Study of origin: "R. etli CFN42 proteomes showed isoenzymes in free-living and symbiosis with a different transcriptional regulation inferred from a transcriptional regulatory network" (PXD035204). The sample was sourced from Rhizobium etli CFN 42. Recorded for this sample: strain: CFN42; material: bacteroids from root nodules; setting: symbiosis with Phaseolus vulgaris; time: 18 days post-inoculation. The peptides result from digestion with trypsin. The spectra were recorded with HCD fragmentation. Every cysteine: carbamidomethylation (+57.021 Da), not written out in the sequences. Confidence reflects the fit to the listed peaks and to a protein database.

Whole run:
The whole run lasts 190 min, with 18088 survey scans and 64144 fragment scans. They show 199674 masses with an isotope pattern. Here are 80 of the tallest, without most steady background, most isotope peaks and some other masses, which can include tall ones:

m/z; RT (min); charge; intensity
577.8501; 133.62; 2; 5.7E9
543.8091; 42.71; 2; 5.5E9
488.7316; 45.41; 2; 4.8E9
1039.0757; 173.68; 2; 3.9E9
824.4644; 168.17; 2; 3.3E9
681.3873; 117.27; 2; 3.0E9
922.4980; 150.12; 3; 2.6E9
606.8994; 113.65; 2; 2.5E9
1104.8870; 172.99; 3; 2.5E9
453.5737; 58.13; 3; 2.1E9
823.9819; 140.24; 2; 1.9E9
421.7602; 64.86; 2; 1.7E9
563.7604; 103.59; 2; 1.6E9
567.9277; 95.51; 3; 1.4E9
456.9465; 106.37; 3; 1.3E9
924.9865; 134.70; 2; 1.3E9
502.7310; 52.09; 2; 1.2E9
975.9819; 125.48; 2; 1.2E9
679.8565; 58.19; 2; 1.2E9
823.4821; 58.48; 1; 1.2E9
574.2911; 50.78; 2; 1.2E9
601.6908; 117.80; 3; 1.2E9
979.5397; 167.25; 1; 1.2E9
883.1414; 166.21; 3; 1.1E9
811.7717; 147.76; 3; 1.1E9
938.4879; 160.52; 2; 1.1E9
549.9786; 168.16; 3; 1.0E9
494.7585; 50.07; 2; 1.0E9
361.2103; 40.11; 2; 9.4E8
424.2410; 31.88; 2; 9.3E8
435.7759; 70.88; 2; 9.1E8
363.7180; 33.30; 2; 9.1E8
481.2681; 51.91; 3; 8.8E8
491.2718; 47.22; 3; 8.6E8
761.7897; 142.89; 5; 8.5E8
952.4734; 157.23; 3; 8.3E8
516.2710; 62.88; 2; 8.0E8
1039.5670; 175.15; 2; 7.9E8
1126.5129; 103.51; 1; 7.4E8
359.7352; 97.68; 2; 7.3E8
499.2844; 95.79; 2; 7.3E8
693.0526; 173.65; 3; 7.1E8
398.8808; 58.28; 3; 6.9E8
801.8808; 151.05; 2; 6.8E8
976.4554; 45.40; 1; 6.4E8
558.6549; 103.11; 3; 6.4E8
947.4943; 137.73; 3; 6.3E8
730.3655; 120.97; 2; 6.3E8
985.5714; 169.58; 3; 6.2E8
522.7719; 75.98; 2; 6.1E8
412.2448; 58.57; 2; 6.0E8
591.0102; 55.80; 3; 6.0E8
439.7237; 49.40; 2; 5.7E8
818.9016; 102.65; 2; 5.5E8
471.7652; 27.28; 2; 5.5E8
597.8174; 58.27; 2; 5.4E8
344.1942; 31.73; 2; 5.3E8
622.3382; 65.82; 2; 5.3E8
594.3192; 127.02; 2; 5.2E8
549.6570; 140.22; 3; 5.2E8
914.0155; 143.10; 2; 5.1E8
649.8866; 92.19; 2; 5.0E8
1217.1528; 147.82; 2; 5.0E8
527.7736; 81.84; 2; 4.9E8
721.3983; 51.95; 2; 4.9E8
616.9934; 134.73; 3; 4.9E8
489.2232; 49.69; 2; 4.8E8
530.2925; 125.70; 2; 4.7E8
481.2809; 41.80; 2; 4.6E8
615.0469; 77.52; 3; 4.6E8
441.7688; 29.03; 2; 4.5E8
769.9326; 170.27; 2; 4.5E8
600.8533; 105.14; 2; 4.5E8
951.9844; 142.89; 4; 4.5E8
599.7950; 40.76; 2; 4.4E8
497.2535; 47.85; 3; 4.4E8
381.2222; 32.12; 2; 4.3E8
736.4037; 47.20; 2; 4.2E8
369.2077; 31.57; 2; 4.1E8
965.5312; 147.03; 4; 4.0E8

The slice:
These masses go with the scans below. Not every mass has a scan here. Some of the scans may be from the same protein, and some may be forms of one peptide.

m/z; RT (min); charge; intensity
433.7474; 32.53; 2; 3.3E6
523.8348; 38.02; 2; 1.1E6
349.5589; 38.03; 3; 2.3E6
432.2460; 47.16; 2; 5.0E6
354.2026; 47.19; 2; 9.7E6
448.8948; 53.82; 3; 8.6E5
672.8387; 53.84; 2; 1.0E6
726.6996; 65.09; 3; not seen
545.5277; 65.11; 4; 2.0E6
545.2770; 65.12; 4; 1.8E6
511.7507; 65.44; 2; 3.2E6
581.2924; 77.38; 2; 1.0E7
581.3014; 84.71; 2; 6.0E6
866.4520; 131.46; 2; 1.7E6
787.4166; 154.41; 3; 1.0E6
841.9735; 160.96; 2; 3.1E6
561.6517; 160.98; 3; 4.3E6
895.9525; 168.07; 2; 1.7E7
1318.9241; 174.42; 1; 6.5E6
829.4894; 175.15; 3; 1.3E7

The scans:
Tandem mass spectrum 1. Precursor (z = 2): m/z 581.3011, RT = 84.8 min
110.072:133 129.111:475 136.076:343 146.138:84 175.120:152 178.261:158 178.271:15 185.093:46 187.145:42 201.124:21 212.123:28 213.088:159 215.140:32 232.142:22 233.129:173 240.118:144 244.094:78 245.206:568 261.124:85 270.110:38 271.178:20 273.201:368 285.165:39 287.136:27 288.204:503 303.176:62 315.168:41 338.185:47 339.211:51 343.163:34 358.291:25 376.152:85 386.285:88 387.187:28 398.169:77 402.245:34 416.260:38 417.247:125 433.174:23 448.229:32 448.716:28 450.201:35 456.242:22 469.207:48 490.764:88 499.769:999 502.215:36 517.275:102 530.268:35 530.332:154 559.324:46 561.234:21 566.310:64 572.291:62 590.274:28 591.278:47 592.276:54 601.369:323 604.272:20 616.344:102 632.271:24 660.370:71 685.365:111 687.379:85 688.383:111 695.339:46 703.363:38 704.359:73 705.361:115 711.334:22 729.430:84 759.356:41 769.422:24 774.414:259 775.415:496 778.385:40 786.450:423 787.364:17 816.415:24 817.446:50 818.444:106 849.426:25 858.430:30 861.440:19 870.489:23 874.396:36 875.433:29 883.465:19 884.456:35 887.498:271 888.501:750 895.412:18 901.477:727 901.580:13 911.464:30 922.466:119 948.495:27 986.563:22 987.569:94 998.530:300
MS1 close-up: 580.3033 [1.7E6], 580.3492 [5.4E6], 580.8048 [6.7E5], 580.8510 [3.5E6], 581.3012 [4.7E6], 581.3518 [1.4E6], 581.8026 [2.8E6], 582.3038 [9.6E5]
Putative peptide: YPDGQAIELR
ID confidence: high
Protein: Histidinol-phosphate aminotransferase (hisCch2, Q2K3M8)
What each peak is:
| m/z | ion |
|---|---|
| 136.076 | Imm-Y |
| 175.120 | y_1 |
| 185.093 | int PD-CO |
| 213.088 | int PD |
| 233.129 | a_2 |
| 261.124 | b_2 |
| 270.110 | int PDG |
| 271.178 | y_2-NH3 |
| 288.204 | y_2 |
| 376.152 | b_3 |
| 398.169 | int PDGQ |
| 417.247 | y_3 |
| 433.174 | b_4 |
| 469.207 | int PDGQA |
| 490.764 | y_9-H2O 2+ |
| 499.769 | y_9 2+ |
| 530.332 | y_4 |
| 561.234 | b_5 |
| 572.291 | parent-H2O 2+ |
| 601.369 | y_5 |
| 604.272 | a_6 |
| 632.271 | b_6 |
| 729.430 | y_6 |
| 769.422 | y_7-NH3 |
| 786.450 | y_7 |
| 874.396 | b_8 |
| 883.465 | y_8-H2O |
| 884.456 | y_8-NH3 |
| 901.477 | y_8 |
| 998.530 | y_9 |

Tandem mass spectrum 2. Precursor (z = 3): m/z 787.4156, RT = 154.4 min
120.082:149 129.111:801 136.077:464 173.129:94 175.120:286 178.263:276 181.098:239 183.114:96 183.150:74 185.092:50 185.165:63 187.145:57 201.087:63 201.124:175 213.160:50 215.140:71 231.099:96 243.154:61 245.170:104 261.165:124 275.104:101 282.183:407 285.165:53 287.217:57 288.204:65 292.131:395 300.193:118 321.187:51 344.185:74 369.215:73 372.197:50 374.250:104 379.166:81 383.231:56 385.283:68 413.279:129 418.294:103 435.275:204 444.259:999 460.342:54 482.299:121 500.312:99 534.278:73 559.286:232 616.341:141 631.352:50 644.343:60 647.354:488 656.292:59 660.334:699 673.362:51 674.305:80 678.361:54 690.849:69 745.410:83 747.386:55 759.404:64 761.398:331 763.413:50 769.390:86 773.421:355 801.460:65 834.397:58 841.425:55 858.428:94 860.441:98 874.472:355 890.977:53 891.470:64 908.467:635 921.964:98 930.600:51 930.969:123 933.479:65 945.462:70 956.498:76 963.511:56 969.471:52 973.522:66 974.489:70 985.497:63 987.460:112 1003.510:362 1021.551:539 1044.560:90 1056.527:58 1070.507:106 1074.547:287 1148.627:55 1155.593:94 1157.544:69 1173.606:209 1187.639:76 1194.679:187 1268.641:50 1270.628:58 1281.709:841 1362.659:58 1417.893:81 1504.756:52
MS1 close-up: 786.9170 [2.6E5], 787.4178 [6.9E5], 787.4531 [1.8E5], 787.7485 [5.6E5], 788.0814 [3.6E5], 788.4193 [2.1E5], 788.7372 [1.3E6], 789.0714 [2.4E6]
Putative peptide: VTVISPGTTTSELAETITDPTAR
ID confidence: high
Protein: Serine 3-dehydrogenase (RHE_CH00288, Q2KDH6)
What each peak is:
| m/z | ion |
|---|---|
| 173.129 | a_2 |
| 175.120 | y_1 |
| 183.114 | b_2-H2O |
| 201.124 | b_2 |
| 282.183 | b_3-H2O |
| 300.193 | b_3 |
| 344.185 | int ETI |
| 385.283 | a_4 |
| 413.279 | b_4 |
| 444.259 | y_4 |
| 482.299 | b_5-H2O |
| 500.312 | b_5 |
| 559.286 | y_5 |
| 660.334 | y_6 |
| 773.421 | y_7 |
| 874.472 | y_8 |
| 921.964 | y_18-H2O 2+ |
| 930.969 | y_18 2+ |
| 974.489 | y_19 2+ |
| 985.497 | y_9-H2O |
| 1003.510 | y_9 |
| 1044.560 | b_11 |
| 1074.547 | y_10 |
| 1155.593 | b_12-H2O |
| 1173.606 | b_12 |
| 1187.639 | y_11 |
| 1504.756 | y_14 |

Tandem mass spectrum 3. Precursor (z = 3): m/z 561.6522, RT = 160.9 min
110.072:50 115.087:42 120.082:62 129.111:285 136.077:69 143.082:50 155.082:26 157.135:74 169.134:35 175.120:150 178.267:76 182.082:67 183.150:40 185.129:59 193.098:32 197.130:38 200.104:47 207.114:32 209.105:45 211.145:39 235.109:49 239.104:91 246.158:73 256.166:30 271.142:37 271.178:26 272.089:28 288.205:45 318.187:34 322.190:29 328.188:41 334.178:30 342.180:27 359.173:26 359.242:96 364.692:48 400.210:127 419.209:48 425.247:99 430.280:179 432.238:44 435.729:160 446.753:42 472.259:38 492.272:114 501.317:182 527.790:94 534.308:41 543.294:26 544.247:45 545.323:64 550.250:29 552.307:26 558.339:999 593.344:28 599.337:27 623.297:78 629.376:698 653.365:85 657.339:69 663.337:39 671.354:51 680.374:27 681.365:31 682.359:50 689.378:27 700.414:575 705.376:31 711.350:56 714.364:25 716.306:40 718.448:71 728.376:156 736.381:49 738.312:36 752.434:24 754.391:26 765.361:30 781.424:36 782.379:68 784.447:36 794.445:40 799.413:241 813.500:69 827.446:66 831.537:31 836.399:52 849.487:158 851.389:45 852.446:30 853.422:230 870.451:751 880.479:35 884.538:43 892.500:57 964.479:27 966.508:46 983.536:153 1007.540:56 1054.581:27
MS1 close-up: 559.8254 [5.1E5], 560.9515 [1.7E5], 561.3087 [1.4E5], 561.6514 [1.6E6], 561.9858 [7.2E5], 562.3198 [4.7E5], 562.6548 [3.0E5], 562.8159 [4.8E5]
Putative peptide: APFNLNAAAIAAGAAAIR
ID confidence: high
Protein: Histidinol-phosphate aminotransferase (hisCch2, Q2K3M8)
What each peak is:
| m/z | ion |
|---|---|
| 115.087 | int AA-CO |
| 120.082 | Imm-F |
| 143.082 | int AA |
| 157.135 | int AI-CO |
| 175.120 | y_1 |
| 185.129 | int AI |
| 200.104 | int AAG |
| 256.166 | int AAI |
| 271.142 | int AAGA |
| 271.178 | y_2-NH3 |
| 288.205 | y_2 |
| 342.180 | int NLN |
| 359.173 | int PFN |
| 359.242 | y_3 |
| 430.280 | y_4 |
| 472.259 | int PFNL |
| 501.317 | y_5 |
| 543.294 | b_5 |
| 558.339 | y_6 |
| 629.376 | y_7 |
| 657.339 | b_6 |
| 700.414 | y_8 |
| 711.350 | b_7-NH3 |
| 728.376 | b_7 |
| 782.379 | b_8-NH3 |
| 799.413 | b_8 |
| 813.500 | y_9 |
| 852.446 | b_9-H2O |
| 853.422 | b_9-NH3 |
| 870.451 | b_9 |
| 884.538 | y_10 |
| 966.508 | b_10-NH3 |
| 983.536 | b_10 |
| 1054.581 | b_11 |

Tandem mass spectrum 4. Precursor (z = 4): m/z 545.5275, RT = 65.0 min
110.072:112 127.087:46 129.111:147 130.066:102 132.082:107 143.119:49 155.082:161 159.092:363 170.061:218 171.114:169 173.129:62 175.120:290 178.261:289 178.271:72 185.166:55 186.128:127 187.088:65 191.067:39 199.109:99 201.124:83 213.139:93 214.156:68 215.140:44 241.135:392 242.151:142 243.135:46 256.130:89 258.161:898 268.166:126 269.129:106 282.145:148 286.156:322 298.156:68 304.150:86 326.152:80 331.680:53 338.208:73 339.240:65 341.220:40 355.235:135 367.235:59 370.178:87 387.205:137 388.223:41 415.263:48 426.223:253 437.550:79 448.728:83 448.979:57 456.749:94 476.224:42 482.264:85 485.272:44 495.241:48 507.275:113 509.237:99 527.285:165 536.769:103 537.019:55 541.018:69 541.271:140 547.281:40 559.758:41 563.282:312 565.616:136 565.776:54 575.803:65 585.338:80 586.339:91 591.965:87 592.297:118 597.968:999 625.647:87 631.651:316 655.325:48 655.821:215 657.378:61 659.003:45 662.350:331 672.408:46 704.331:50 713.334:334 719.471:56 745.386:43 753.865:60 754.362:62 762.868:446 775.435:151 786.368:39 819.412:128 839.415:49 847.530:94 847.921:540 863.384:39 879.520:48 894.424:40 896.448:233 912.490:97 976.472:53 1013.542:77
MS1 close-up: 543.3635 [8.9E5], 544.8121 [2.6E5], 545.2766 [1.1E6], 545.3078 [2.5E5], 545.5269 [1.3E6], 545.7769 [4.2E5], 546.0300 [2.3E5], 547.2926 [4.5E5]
Putative peptide: WVTPGLVDCHTHIVHGGHR isolated at M+1
ID confidence: high
Protein: Imidazolonepropionase (hutI, Q2K066)
What each peak is:
| m/z | ion |
|---|---|
| 110.072 | Imm-H |
| 127.087 | int PG-CO |
| 143.119 | int GL-CO |
| 155.082 | int PG |
| 159.092 | Imm-W |
| 171.114 | int GL |
| 173.129 | int VT-CO |
| 175.120 | y_1 |
| 199.109 | int TP |
| 201.124 | int VT |
| 256.130 | int TPG |
| 258.161 | a_2 |
| 268.166 | int PGL |
| 282.145 | y_5 2+ |
| 286.156 | b_2 |
| 331.680 | y_6 2+ |
| 367.235 | int PGLV |
| 387.205 | b_3 |
| 388.223 | y_7 2+ |
| 426.223 | y_4 |
| 437.550 | y_11 3+ |
| 448.728 | y_16 4+ |
| 448.979 | y_16 4+ isotope |
| 456.749 | y_8 2+ |
| 482.264 | int PGLVD |
| 507.275 | y_9 2+ |
| 541.018 | parent-NH3 4+ |
| 541.271 | parent-NH3 4+ isotope |
| 563.282 | y_5 |
| 565.616 | y_15 3+ |
| 575.803 | y_10 2+ |
| 597.968 | y_16 3+ |
| 631.651 | y_17 3+ |
| 655.821 | y_11 2+ |
| 662.350 | y_6 |
| 704.331 | y_12-H2O 2+ |
| 713.334 | y_12 2+ |
| 753.865 | y_13-H2O 2+ |
| 754.362 | y_13-NH3 2+ |
| 762.868 | y_13 2+ |
| 775.435 | y_7 |
| 819.412 | y_14 2+ |
| 839.415 | y_15-NH3 2+ |
| 847.921 | y_15 2+ |
| 896.448 | y_16 2+ |
| 912.490 | y_8 |
| 1013.542 | y_9 |

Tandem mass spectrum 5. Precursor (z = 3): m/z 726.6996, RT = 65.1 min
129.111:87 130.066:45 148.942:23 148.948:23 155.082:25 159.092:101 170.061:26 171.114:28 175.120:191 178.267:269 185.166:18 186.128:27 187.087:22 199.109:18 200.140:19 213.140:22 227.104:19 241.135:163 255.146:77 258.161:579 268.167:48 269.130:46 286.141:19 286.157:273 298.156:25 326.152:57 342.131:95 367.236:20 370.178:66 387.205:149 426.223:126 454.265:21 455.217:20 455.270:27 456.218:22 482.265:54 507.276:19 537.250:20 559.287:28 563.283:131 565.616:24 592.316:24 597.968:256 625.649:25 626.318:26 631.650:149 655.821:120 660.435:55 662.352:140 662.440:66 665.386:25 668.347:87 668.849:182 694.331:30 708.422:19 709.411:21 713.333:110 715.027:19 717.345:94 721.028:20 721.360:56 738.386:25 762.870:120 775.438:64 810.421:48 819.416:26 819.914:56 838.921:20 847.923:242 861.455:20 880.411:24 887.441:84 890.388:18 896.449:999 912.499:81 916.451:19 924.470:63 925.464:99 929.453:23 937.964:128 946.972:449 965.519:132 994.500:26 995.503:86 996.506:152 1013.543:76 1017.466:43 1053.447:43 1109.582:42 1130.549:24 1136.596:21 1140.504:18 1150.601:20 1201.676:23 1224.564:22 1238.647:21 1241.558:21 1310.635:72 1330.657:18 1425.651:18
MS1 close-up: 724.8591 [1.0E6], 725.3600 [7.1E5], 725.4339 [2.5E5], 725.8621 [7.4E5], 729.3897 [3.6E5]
Putative peptide: WVTPGLVDCHTHIVHGGHR
ID confidence: high
Protein: Imidazolonepropionase (hutI, Q2K066)
What each peak is:
| m/z | ion |
|---|---|
| 155.082 | int PG |
| 159.092 | Imm-W |
| 171.114 | int GL |
| 175.120 | y_1 |
| 199.109 | int TP |
| 258.161 | a_2 |
| 268.167 | int PGL |
| 286.157 | b_2 |
| 367.236 | int PGLV |
| 387.205 | b_3 |
| 426.223 | y_4 |
| 482.265 | int PGLVD |
| 507.276 | y_9 2+ |
| 563.283 | y_5 |
| 597.968 | y_16 3+ |
| 631.650 | y_17 3+ |
| 655.821 | y_11 2+ |
| 662.352 | y_6 |
| 713.333 | y_12 2+ |
| 721.028 | parent-NH3 3+ |
| 762.870 | y_13 2+ |
| 775.438 | y_7 |
| 819.416 | y_14 2+ |
| 838.921 | y_15-H2O 2+ |
| 847.923 | y_15 2+ |
| 887.441 | y_16-H2O 2+ |
| 896.449 | y_16 2+ |
| 912.499 | y_8 |
| 937.964 | y_17-H2O 2+ |
| 946.972 | y_17 2+ |
| 996.506 | y_18 2+ |
| 1013.543 | y_9 |
| 1150.601 | y_10 |
| 1310.635 | y_11 |
| 1425.651 | y_12 |

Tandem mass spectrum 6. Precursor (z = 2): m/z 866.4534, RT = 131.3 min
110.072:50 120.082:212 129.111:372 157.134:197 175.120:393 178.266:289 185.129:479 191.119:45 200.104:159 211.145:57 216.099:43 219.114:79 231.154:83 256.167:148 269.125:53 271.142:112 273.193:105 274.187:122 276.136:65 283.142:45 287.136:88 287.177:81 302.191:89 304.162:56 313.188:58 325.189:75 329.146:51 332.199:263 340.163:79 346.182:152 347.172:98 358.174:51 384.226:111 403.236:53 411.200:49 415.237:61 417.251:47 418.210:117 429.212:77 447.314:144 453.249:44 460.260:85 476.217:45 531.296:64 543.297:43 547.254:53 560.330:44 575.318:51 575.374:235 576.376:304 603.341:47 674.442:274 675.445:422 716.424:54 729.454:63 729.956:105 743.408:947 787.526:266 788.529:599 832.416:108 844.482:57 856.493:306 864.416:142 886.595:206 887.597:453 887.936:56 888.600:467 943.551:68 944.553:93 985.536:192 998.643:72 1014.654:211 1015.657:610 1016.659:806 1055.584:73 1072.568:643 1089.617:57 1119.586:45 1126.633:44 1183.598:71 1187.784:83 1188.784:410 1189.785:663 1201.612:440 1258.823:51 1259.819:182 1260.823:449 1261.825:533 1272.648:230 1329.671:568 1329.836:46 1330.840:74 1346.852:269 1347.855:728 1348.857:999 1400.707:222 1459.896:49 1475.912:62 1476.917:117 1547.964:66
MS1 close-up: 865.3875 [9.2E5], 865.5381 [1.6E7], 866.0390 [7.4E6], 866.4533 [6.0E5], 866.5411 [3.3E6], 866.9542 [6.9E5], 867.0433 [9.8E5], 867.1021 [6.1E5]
Putative peptide: IAFAGAESELPASAIER
ID confidence: high
Protein: Imidazolonepropionase (hutI, Q2K066)
What each peak is:
| m/z | ion |
|---|---|
| 120.082 | Imm-F |
| 157.134 | a_2 |
| 175.120 | y_1 |
| 185.129 | b_2 |
| 200.104 | int AGA |
| 276.136 | int FAG |
| 287.136 | y_2-NH3 |
| 304.162 | y_2 |
| 329.146 | int AGAE |
| 332.199 | b_3 |
| 347.172 | int AFAG |
| 403.236 | b_4 |
| 417.251 | y_3 |
| 460.260 | b_5 |
| 531.296 | b_6 |
| 575.318 | y_5 |
| 743.408 | y_7 |
| 856.493 | y_8 |
| 985.536 | y_9 |
| 1072.568 | y_10 |
| 1183.598 | y_11-H2O |
| 1201.612 | y_11 |
| 1272.648 | y_12 |
| 1329.671 | y_13 |
| 1400.707 | y_14 |

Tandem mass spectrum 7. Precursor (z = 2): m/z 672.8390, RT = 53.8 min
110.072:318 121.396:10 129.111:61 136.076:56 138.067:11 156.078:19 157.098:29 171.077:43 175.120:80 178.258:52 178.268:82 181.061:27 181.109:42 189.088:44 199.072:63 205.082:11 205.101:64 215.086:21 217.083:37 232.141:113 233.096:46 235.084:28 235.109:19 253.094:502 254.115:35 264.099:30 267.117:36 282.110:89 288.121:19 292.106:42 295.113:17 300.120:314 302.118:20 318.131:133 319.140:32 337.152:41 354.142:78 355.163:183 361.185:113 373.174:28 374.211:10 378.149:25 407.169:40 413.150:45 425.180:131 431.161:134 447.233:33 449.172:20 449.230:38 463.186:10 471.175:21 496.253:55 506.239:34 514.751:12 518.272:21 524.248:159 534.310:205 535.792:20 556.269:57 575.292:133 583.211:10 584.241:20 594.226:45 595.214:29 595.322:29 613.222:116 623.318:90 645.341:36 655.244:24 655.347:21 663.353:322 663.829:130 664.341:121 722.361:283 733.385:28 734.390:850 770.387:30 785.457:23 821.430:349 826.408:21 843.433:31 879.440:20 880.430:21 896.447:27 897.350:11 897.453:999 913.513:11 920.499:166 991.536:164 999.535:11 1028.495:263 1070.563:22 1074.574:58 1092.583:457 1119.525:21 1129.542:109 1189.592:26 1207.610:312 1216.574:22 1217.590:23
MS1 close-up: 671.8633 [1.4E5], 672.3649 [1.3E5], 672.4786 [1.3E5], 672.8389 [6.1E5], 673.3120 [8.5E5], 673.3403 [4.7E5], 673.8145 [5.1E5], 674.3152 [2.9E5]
Putative peptide: HDTAVVFGAGGASR
ID confidence: high
Protein: Shikimate dehydrogenase (NADP(+)) (aroE, Q2KE99)
What each peak is:
| m/z | ion |
|---|---|
| 110.072 | Imm-H |
| 175.120 | y_1 |
| 235.084 | b_2-H2O |
| 253.094 | b_2 |
| 288.121 | int DTA |
| 354.142 | b_3 |
| 407.169 | b_4-H2O |
| 425.180 | b_4 |
| 447.233 | y_5 |
| 496.253 | a_5 |
| 506.239 | b_5-H2O |
| 518.272 | y_6 |
| 524.248 | b_5 |
| 575.292 | y_7 |
| 595.322 | a_6 |
| 623.318 | b_6 |
| 663.829 | parent-H2O 2+ |
| 722.361 | y_8 |
| 770.387 | b_7 |
| 821.430 | y_9 |
| 880.430 | b_9-H2O |
| 920.499 | y_10 |
| 991.536 | y_11 |
| 1074.574 | y_12-H2O |
| 1092.583 | y_12 |
| 1189.592 | y_13-H2O |
| 1207.610 | y_13 |

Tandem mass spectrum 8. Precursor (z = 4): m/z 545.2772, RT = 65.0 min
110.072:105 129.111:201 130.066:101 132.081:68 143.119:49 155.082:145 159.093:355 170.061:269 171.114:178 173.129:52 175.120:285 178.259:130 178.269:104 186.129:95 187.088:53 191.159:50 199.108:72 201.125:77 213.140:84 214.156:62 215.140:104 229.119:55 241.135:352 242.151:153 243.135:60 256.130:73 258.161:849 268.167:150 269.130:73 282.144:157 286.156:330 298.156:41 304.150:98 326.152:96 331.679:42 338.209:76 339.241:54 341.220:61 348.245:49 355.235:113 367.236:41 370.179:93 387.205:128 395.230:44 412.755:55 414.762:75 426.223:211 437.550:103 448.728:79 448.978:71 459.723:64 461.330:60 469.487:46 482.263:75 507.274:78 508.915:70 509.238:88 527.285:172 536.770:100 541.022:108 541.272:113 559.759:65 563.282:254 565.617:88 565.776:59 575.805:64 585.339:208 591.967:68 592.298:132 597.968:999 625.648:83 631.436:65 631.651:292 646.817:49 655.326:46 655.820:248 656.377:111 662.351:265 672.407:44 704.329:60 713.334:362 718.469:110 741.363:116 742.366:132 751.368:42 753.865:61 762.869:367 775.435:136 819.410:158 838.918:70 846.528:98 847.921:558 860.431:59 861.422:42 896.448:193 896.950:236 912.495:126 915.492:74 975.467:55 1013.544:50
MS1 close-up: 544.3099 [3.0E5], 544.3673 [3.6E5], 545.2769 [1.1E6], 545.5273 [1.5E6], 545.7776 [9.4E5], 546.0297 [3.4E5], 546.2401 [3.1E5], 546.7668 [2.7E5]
Same neutral mass as scan 5, in a different charge state and at about the same time. Shared peaks include that scan's y_11 2+, y_12 2+, y_13 2+, y_14 2+, y_15 2+, y_16 2+, y_16 3+ and y_17 3+.
Putative peptide: WVTPGLVDCHTHIVHGGHR
ID confidence: high
Protein: Imidazolonepropionase (hutI, Q2K066)
What each peak is:
| m/z | ion |
|---|---|
| 110.072 | Imm-H |
| 143.119 | int GL-CO |
| 155.082 | int PG |
| 159.093 | Imm-W |
| 171.114 | int GL |
| 173.129 | int VT-CO |
| 175.120 | y_1 |
| 199.108 | int TP |
| 201.125 | int VT |
| 256.130 | int TPG |
| 258.161 | a_2 |
| 268.167 | int PGL |
| 282.144 | y_5 2+ |
| 286.156 | b_2 |
| 331.679 | y_6 2+ |
| 367.236 | int PGLV |
| 387.205 | b_3 |
| 426.223 | y_4 |
| 437.550 | y_11 3+ |
| 448.728 | y_16 4+ |
| 448.978 | y_16 4+ isotope |
| 482.263 | int PGLVD |
| 507.274 | y_9 2+ |
| 508.915 | y_13 3+ |
| 541.022 | parent-NH3 4+ |
| 541.272 | parent-NH3 4+ isotope |
| 563.282 | y_5 |
| 565.617 | y_15 3+ |
| 575.805 | y_10 2+ |
| 597.968 | y_16 3+ |
| 631.651 | y_17 3+ |
| 646.817 | y_11-H2O 2+ |
| 655.820 | y_11 2+ |
| 662.351 | y_6 |
| 704.329 | y_12-H2O 2+ |
| 713.334 | y_12 2+ |
| 753.865 | y_13-H2O 2+ |
| 762.869 | y_13 2+ |
| 775.435 | y_7 |
| 819.410 | y_14 2+ |
| 838.918 | y_15-H2O 2+ |
| 847.921 | y_15 2+ |
| 896.448 | y_16 2+ |
| 896.950 | y_16 2+ isotope |
| 912.495 | y_8 |
| 1013.544 | y_9 |

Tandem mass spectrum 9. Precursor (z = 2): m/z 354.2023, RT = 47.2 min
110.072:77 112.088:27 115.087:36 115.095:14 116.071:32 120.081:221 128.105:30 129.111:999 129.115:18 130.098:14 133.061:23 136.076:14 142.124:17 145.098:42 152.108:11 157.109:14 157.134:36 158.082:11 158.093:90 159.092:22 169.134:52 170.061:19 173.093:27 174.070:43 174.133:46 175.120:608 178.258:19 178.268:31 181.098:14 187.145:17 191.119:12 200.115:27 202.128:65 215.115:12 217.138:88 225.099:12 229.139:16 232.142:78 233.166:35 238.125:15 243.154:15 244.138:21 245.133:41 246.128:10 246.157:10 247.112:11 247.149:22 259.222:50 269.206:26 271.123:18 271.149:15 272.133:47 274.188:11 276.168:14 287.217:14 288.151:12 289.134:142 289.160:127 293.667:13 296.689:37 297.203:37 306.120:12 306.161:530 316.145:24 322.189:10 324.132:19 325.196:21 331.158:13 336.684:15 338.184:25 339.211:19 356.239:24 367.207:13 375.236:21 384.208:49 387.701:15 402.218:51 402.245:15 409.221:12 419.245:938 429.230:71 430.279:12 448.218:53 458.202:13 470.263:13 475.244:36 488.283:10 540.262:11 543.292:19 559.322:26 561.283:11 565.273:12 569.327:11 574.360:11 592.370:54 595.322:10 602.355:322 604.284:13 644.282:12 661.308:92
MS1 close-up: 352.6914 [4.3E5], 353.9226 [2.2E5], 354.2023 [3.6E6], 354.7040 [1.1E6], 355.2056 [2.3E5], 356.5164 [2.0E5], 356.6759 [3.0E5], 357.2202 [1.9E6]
Putative peptide: HAPGVAR
ID confidence: low
Protein: Histidinol-phosphate aminotransferase (hisCch2, Q2K3M8), if the peptide is right
What each peak is:
| m/z | ion |
|---|---|
| 110.072 | Imm-H |
| 112.088 | Imm-R-NH3 |
| 129.115 | Imm-R |
| 157.109 | y_1-H2O |
| 158.093 | y_1-NH3 |
| 175.120 | y_1 |
| 246.157 | y_2 |
| 288.151 | b_3-H2O |
| 306.161 | b_3 |
| 402.245 | y_4 |

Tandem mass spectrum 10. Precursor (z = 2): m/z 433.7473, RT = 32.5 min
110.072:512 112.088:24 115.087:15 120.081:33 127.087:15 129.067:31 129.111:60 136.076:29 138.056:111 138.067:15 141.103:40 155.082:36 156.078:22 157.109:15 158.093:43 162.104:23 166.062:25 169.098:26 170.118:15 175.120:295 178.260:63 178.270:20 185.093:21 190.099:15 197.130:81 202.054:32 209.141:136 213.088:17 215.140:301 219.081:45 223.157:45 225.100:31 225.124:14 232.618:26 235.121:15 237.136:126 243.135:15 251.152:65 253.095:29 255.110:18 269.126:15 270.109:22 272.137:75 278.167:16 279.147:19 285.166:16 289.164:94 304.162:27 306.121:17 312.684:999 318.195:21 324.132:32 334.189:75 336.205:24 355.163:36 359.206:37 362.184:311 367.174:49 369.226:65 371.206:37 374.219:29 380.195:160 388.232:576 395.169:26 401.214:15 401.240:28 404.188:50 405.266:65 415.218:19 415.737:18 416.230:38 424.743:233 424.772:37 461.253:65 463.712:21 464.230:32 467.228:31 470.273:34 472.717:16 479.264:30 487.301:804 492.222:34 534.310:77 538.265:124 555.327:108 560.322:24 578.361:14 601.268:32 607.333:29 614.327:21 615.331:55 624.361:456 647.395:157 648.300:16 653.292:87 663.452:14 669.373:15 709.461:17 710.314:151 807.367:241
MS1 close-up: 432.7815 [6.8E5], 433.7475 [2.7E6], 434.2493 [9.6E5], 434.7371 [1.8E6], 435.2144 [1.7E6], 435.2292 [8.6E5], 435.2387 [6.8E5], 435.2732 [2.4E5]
Putative peptide: EIHVVNR
ID confidence: high
Protein: Shikimate dehydrogenase (NADP(+)) (aroE, Q2KE99)
What each peak is:
| m/z | ion |
|---|---|
| 110.072 | Imm-H |
| 112.088 | Imm-R-NH3 |
| 157.109 | y_1-H2O |
| 158.093 | y_1-NH3 |
| 175.120 | y_1 |
| 209.141 | int HV-CO |
| 215.140 | a_2 |
| 223.157 | int IH-CO |
| 225.124 | b_2-H2O |
| 237.136 | int HV |
| 243.135 | b_2 |
| 251.152 | int IH |
| 272.137 | y_2-NH3 |
| 289.164 | y_2 |
| 312.684 | y_5 2+ |
| 336.205 | int HVV |
| 362.184 | b_3-H2O |
| 369.226 | y_6 2+ |
| 371.206 | y_3-NH3 |
| 380.195 | b_3 |
| 388.232 | y_3 |
| 424.743 | parent-H2O 2+ |
| 461.253 | b_4-H2O |
| 470.273 | y_4-NH3 |
| 479.264 | b_4 |
| 487.301 | y_4 |
| 560.322 | b_5-H2O |
| 607.333 | y_5-NH3 |
| 624.361 | y_5 |

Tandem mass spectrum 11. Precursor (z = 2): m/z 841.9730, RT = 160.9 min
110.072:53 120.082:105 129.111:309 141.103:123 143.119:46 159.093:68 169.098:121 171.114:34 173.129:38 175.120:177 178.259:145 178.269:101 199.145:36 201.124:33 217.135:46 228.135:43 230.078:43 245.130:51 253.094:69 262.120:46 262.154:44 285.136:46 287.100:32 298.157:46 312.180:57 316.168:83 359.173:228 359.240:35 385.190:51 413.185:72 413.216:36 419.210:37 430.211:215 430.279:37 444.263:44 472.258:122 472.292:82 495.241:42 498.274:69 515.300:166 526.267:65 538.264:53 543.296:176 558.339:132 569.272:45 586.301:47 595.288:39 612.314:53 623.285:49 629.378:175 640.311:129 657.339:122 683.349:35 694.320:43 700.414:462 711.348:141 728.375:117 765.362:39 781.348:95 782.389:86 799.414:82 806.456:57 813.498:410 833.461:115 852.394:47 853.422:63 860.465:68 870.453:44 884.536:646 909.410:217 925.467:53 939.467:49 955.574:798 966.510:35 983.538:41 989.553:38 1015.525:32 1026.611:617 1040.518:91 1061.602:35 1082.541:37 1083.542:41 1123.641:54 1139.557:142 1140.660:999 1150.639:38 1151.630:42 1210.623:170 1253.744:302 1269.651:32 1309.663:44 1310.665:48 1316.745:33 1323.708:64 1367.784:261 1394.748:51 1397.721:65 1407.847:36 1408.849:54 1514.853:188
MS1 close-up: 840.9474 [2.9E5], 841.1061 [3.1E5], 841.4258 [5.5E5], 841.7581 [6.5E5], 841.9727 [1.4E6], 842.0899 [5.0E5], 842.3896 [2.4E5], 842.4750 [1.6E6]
Same neutral mass as scan 3, at another charge and at about the same time. Recurring here: scan 3's y_1, y_3, y_4, y_6, y_7, y_8, y_9 and y_10.
Putative peptide: APFNLNAAAIAAGAAAIR
ID confidence: high
Protein: Histidinol-phosphate aminotransferase (hisCch2, Q2K3M8)
What each peak is:
| m/z | ion |
|---|---|
| 120.082 | Imm-F |
| 141.103 | a_2 |
| 169.098 | b_2 |
| 175.120 | y_1 |
| 217.135 | int PF-CO |
| 228.135 | int NL |
| 245.130 | int PF |
| 262.120 | int FN |
| 298.157 | b_3-H2O |
| 316.168 | b_3 |
| 359.173 | int PFN |
| 359.240 | y_3 |
| 413.185 | b_4-NH3 |
| 413.216 | int NLNA |
| 430.211 | b_4 |
| 430.279 | y_4 |
| 472.258 | int PFNL |
| 515.300 | a_5 |
| 526.267 | b_5-NH3 |
| 543.296 | b_5 |
| 558.339 | y_6 |
| 586.301 | int PFNLN |
| 629.378 | y_7 |
| 640.311 | b_6-NH3 |
| 657.339 | b_6 |
| 700.414 | y_8 |
| 711.348 | b_7-NH3 |
| 728.375 | b_7 |
| 782.389 | b_8-NH3 |
| 799.414 | b_8 |
| 806.456 | y_17 2+ |
| 813.498 | y_9 |
| 833.461 | parent-NH3 2+ |
| 853.422 | b_9-NH3 |
| 870.453 | b_9 |
| 884.536 | y_10 |
| 955.574 | y_11 |
| 966.510 | b_10-NH3 |
| 983.538 | b_10 |
| 1026.611 | y_12 |
| 1140.660 | y_13 |
| 1253.744 | y_14 |
| 1367.784 | y_15 |
| 1514.853 | y_16 |

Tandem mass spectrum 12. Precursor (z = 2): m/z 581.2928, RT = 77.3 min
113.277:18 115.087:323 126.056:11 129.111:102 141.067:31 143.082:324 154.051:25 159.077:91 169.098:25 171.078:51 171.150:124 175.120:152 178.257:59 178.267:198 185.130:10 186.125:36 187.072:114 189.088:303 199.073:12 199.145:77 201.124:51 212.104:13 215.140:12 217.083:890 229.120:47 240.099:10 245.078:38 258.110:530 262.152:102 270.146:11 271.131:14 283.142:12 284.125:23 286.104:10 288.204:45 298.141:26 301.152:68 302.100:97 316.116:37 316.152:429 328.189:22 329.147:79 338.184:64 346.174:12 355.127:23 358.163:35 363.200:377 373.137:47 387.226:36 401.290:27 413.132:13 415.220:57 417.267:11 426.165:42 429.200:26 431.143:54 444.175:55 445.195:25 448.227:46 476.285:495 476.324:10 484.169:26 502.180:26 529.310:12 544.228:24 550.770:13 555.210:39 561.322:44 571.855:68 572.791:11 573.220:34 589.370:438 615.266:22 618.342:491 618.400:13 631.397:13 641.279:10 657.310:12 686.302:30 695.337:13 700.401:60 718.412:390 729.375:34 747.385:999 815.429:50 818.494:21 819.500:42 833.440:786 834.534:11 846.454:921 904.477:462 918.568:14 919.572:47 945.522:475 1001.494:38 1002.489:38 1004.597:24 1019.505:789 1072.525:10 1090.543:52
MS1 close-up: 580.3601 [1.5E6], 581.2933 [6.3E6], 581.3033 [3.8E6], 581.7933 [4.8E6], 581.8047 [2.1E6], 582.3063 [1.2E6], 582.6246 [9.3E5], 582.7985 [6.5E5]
Putative peptide: AADADELLTSR
ID confidence: high
Protein: Histidinol-phosphate aminotransferase (hisCch2, Q2K3M8)
What each peak is:
| m/z | ion |
|---|---|
| 115.087 | a_2 |
| 143.082 | b_2 |
| 159.077 | int AD-CO |
| 171.078 | int TS-H2O |
| 175.120 | y_1 |
| 187.072 | int AD |
| 189.088 | int TS |
| 215.140 | int LT |
| 240.099 | b_3-H2O |
| 245.078 | int DE |
| 258.110 | b_3 |
| 262.152 | y_2 |
| 301.152 | a_4 |
| 302.100 | int DAD |
| 316.116 | int ADE |
| 329.147 | b_4 |
| 346.174 | y_3-NH3 |
| 358.163 | int DEL |
| 363.200 | y_3 |
| 373.137 | int ADAD |
| 426.165 | b_5-H2O |
| 429.200 | int ADEL |
| 431.143 | int DADE |
| 444.175 | b_5 |
| 476.285 | y_4 |
| 555.210 | b_6-H2O |
| 573.220 | b_6 |
| 589.370 | y_5 |
| 686.302 | b_7 |
| 700.401 | y_6-H2O |
| 718.412 | y_6 |
| 815.429 | y_7-H2O |
| 833.440 | y_7 |
| 904.477 | y_8 |
| 1001.494 | y_9-H2O |
| 1002.489 | y_9-H2O isotope |
| 1019.505 | y_9 |
| 1072.525 | y_10-H2O |
| 1090.543 | y_10 |
Likely interfering peptide: SEVVEGCIIR, charge 2, m/z 581.30; its peaks: b_2 217.083, y_2 288.204, b_3 316.152, y_3 401.290, b_4 415.220, y_4 561.322, y_5 618.342, y_6 747.385, y_7 846.454, y_8 945.522

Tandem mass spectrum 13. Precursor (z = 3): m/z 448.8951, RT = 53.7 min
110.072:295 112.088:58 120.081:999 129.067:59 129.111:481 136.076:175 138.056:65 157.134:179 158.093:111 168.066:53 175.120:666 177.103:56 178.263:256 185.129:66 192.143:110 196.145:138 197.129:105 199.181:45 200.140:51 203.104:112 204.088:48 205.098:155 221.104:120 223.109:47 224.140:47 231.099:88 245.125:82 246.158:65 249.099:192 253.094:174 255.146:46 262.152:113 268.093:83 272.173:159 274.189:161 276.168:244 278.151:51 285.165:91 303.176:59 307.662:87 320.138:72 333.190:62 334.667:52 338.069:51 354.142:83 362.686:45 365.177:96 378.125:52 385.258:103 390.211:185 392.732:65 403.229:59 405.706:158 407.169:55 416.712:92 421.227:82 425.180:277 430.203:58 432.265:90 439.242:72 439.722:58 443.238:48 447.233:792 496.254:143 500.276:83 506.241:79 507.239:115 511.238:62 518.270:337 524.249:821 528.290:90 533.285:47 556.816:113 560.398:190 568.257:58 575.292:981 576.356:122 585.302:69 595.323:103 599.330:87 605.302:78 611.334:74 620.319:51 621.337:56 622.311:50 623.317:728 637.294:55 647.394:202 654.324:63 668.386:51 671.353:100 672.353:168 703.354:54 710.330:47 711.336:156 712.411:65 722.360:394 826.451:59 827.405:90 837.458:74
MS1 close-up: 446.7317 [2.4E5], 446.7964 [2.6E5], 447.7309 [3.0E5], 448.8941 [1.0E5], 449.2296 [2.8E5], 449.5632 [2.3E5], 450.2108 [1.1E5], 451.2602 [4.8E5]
The same neutral mass as scan 7, in a different charge state and at about the same time. Recurring here: that scan's b_4, b_5, b_6, y_1, y_5, y_6, y_7 and y_8.
Putative peptide: HDTAVVFGAGGASR
ID confidence: high
Protein: Shikimate dehydrogenase (NADP(+)) (aroE, Q2KE99)
What each peak is:
| m/z | ion |
|---|---|
| 110.072 | Imm-H |
| 112.088 | Imm-R-NH3 |
| 120.081 | Imm-F |
| 129.067 | int GA |
| 158.093 | y_1-NH3 |
| 175.120 | y_1 |
| 177.103 | int FG-CO |
| 204.088 | b_4-H2O 2+ |
| 205.098 | int FG |
| 245.125 | y_2-NH3 |
| 253.094 | b_2 |
| 262.152 | y_2 |
| 333.190 | y_3 |
| 354.142 | b_3 |
| 390.211 | y_4 |
| 407.169 | b_4-H2O |
| 425.180 | b_4 |
| 430.203 | y_5-NH3 |
| 447.233 | y_5 |
| 496.254 | a_5 |
| 506.241 | b_5-H2O |
| 518.270 | y_6 |
| 524.249 | b_5 |
| 575.292 | y_7 |
| 595.323 | a_6 |
| 605.302 | b_6-H2O |
| 623.317 | b_6 |
| 722.360 | y_8 |
| 827.405 | b_8 |

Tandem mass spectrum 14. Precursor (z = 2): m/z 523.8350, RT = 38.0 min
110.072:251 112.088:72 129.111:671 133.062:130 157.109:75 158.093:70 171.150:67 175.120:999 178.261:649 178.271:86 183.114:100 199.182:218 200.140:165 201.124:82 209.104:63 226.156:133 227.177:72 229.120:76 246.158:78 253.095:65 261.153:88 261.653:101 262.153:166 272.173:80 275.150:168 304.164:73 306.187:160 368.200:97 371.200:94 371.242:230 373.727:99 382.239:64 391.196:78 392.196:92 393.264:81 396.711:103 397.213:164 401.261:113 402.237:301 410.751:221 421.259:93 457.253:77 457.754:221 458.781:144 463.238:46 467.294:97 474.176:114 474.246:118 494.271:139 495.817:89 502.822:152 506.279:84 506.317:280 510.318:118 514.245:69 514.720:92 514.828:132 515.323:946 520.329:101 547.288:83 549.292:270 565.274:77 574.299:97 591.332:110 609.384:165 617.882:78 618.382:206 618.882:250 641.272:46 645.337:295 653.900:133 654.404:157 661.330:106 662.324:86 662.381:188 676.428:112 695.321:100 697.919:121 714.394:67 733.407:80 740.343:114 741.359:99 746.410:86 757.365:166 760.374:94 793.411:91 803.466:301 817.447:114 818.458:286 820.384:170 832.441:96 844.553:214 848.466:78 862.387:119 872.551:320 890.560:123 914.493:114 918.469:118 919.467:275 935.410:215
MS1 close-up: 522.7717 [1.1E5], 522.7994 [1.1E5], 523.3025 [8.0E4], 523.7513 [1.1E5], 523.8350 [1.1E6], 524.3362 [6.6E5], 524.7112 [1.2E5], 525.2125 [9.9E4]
Putative peptide: LLGHVRPVR
ID confidence: fairly high
Protein: Imidazolonepropionase (hutI, Q2K066)
What each peak is:
| m/z | ion |
|---|---|
| 110.072 | Imm-H |
| 112.088 | Imm-R-NH3 |
| 157.109 | y_1-H2O |
| 158.093 | y_1-NH3 |
| 175.120 | y_1 |
| 199.182 | a_2 |
| 227.177 | b_2 |
| 371.242 | y_3 |
| 373.727 | y_6-NH3 2+ |
| 382.239 | y_6 2+ |
| 393.264 | a_4 |
| 402.237 | y_7-NH3 2+ |
| 410.751 | y_7 2+ |
| 421.259 | b_4 |
| 458.781 | y_8-NH3 2+ |
| 467.294 | y_8 2+ |
| 510.318 | y_4-NH3 |
| 514.828 | parent-H2O 2+ |
| 515.323 | parent-NH3 2+ |
| 520.329 | b_5 |
| 609.384 | y_5-NH3 |
| 676.428 | b_6 |
| 803.466 | y_7-NH3 |
| 844.553 | a_8 |
| 872.551 | b_8 |
Likely interfering peptide: RPASHVSGLNGVTDR, charge 3, m/z 522.61; its peaks: y_3 391.196, y_5 547.288, b_5 549.292, y_6 661.330, y_9 918.469

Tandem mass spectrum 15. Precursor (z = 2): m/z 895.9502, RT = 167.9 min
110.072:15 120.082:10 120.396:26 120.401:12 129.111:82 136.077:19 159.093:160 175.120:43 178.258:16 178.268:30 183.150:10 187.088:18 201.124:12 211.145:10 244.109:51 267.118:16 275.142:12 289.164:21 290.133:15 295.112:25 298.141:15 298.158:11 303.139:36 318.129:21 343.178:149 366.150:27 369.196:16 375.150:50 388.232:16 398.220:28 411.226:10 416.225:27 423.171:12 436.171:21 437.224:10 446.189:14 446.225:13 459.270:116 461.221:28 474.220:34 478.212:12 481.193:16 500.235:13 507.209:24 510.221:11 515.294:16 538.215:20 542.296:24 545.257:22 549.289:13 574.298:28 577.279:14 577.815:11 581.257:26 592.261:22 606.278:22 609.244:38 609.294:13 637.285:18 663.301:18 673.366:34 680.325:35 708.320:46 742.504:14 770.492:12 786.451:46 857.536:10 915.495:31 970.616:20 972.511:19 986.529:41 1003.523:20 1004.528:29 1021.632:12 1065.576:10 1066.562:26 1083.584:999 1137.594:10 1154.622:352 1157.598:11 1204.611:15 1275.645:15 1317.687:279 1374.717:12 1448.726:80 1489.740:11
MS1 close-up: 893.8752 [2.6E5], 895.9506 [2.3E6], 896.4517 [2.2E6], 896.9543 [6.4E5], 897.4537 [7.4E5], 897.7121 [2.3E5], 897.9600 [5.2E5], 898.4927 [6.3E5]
Putative peptide: VGWMYAPAEIVDAVNR
ID confidence: high
Protein: Histidinol-phosphate aminotransferase (hisCch2, Q2K3M8)
What each peak is:
| m/z | ion |
|---|---|
| 136.077 | Imm-Y |
| 159.093 | Imm-W |
| 175.120 | y_1 |
| 244.109 | int GW |
| 267.118 | int MY-CO |
| 289.164 | y_2 |
| 290.133 | int WM-CO |
| 295.112 | int MY |
| 298.141 | int PAE |
| 318.129 | int WM |
| 343.178 | b_3 |
| 366.150 | int MYA |
| 375.150 | int GWM |
| 388.232 | y_3 |
| 411.226 | int PAEI |
| 446.225 | a_4 |
| 459.270 | y_4 |
| 474.220 | b_4 |
| 481.193 | int WMY |
| 538.215 | int GWMY |
| 542.296 | y_10 2+ |
| 574.298 | y_5 |
| 577.815 | y_11 2+ |
| 637.285 | b_5 |
| 673.366 | y_6 |
| 680.325 | a_6 |
| 708.320 | b_6 |
| 786.451 | y_7 |
| 915.495 | y_8 |
| 986.529 | y_9 |
| 1065.576 | y_10-H2O |
| 1066.562 | y_10-NH3 |
| 1083.584 | y_10 |
| 1137.594 | y_11-NH3 |
| 1154.622 | y_11 |
| 1317.687 | y_12 |
| 1448.726 | y_13 |

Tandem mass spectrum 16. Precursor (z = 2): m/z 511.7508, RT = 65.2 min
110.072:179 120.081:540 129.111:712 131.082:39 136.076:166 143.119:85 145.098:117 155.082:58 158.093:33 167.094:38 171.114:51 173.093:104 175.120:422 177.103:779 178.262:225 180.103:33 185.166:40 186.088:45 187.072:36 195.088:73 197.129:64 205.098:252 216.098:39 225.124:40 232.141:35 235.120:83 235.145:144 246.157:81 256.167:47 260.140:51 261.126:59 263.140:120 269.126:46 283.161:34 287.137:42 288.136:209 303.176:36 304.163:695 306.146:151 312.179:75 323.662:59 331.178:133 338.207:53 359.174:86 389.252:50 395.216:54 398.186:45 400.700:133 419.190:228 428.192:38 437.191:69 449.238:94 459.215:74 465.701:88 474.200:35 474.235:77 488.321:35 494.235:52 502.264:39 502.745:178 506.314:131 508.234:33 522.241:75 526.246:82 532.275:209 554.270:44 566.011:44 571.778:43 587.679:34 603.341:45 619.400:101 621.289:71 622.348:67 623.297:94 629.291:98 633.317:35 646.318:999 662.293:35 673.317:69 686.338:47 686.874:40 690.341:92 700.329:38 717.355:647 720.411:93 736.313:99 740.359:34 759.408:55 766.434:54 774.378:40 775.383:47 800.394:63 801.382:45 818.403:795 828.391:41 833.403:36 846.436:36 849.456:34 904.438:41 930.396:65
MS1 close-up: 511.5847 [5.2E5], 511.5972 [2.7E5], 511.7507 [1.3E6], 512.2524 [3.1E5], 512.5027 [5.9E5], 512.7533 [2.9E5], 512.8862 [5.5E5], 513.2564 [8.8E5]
Putative peptide: GFTANLDER
ID confidence: high
Protein: Shikimate dehydrogenase (NADP(+)) (aroE, Q2KE99)
What each peak is:
| m/z | ion |
|---|---|
| 120.081 | Imm-F |
| 145.098 | int TA-CO |
| 155.082 | int TA-H2O |
| 158.093 | y_1-NH3 |
| 173.093 | int TA |
| 175.120 | y_1 |
| 177.103 | a_2 |
| 186.088 | int AN |
| 205.098 | b_2 |
| 287.137 | y_2-NH3 |
| 288.136 | b_3-H2O |
| 304.163 | y_2 |
| 306.146 | b_3 |
| 323.662 | y_5 2+ |
| 400.700 | y_7-H2O 2+ |
| 419.190 | y_3 |
| 474.200 | b_5-NH3 |
| 474.235 | y_8-H2O 2+ |
| 502.745 | parent-H2O 2+ |
| 532.275 | y_4 |
| 629.291 | y_5-NH3 |
| 646.318 | y_5 |
| 700.329 | y_6-NH3 |
| 717.355 | y_6 |
| 800.394 | y_7-H2O |
| 801.382 | y_7-NH3 |
| 818.403 | y_7 |

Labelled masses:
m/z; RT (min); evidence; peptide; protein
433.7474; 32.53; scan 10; EIHVVNR; aroE
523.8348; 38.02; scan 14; LLGHVRPVR; hutI
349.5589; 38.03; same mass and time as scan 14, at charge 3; LLGHVRPVR; hutI
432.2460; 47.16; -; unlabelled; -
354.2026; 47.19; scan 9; HAPGVAR (uncertain); hisCch2, if the peptide is right
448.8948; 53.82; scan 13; HDTAVVFGAGGASR; aroE
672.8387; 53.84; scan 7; HDTAVVFGAGGASR; aroE
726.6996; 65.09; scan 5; WVTPGLVDCHTHIVHGGHR; hutI
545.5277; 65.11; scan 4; WVTPGLVDCHTHIVHGGHR isolated at M+1; hutI
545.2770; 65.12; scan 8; WVTPGLVDCHTHIVHGGHR; hutI
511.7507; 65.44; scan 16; GFTANLDER; aroE
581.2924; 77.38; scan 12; AADADELLTSR; hisCch2
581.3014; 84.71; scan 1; YPDGQAIELR; hisCch2
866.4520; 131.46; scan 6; IAFAGAESELPASAIER; hutI
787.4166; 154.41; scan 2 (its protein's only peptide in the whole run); VTVISPGTTTSELAETITDPTAR; Serine 3-dehydrogenase (Q2KDH6) (rests on one peptide)
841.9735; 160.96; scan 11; APFNLNAAAIAAGAAAIR; hisCch2
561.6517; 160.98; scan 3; APFNLNAAAIAAGAAAIR; hisCch2
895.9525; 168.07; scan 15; VGWMYAPAEIVDAVNR; hisCch2
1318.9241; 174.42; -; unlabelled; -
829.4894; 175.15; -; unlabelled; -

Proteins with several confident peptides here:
- Scans 1, 3, 11, 12 and 15: 4 peptides of Histidinol-phosphate aminotransferase (hisCch2, Q2K3M8). These scans cover residues 59-68, 229-244, 247-264 and 314-324 of its 365 residues. Scan 9 may belong here too.
- Scans 4, 5, 6, 8 and 14: 3 peptides of Imidazolonepropionase (hutI, Q2K066). These scans cover residues 50-66, 76-94 and 173-181 of its 420 residues.
- Scans 7, 10, 13 and 16: 3 peptides of Shikimate dehydrogenase (NADP(+)) (aroE, Q2KE99). These scans cover residues 114-122, 129-142 and 155-161 of its 285 residues.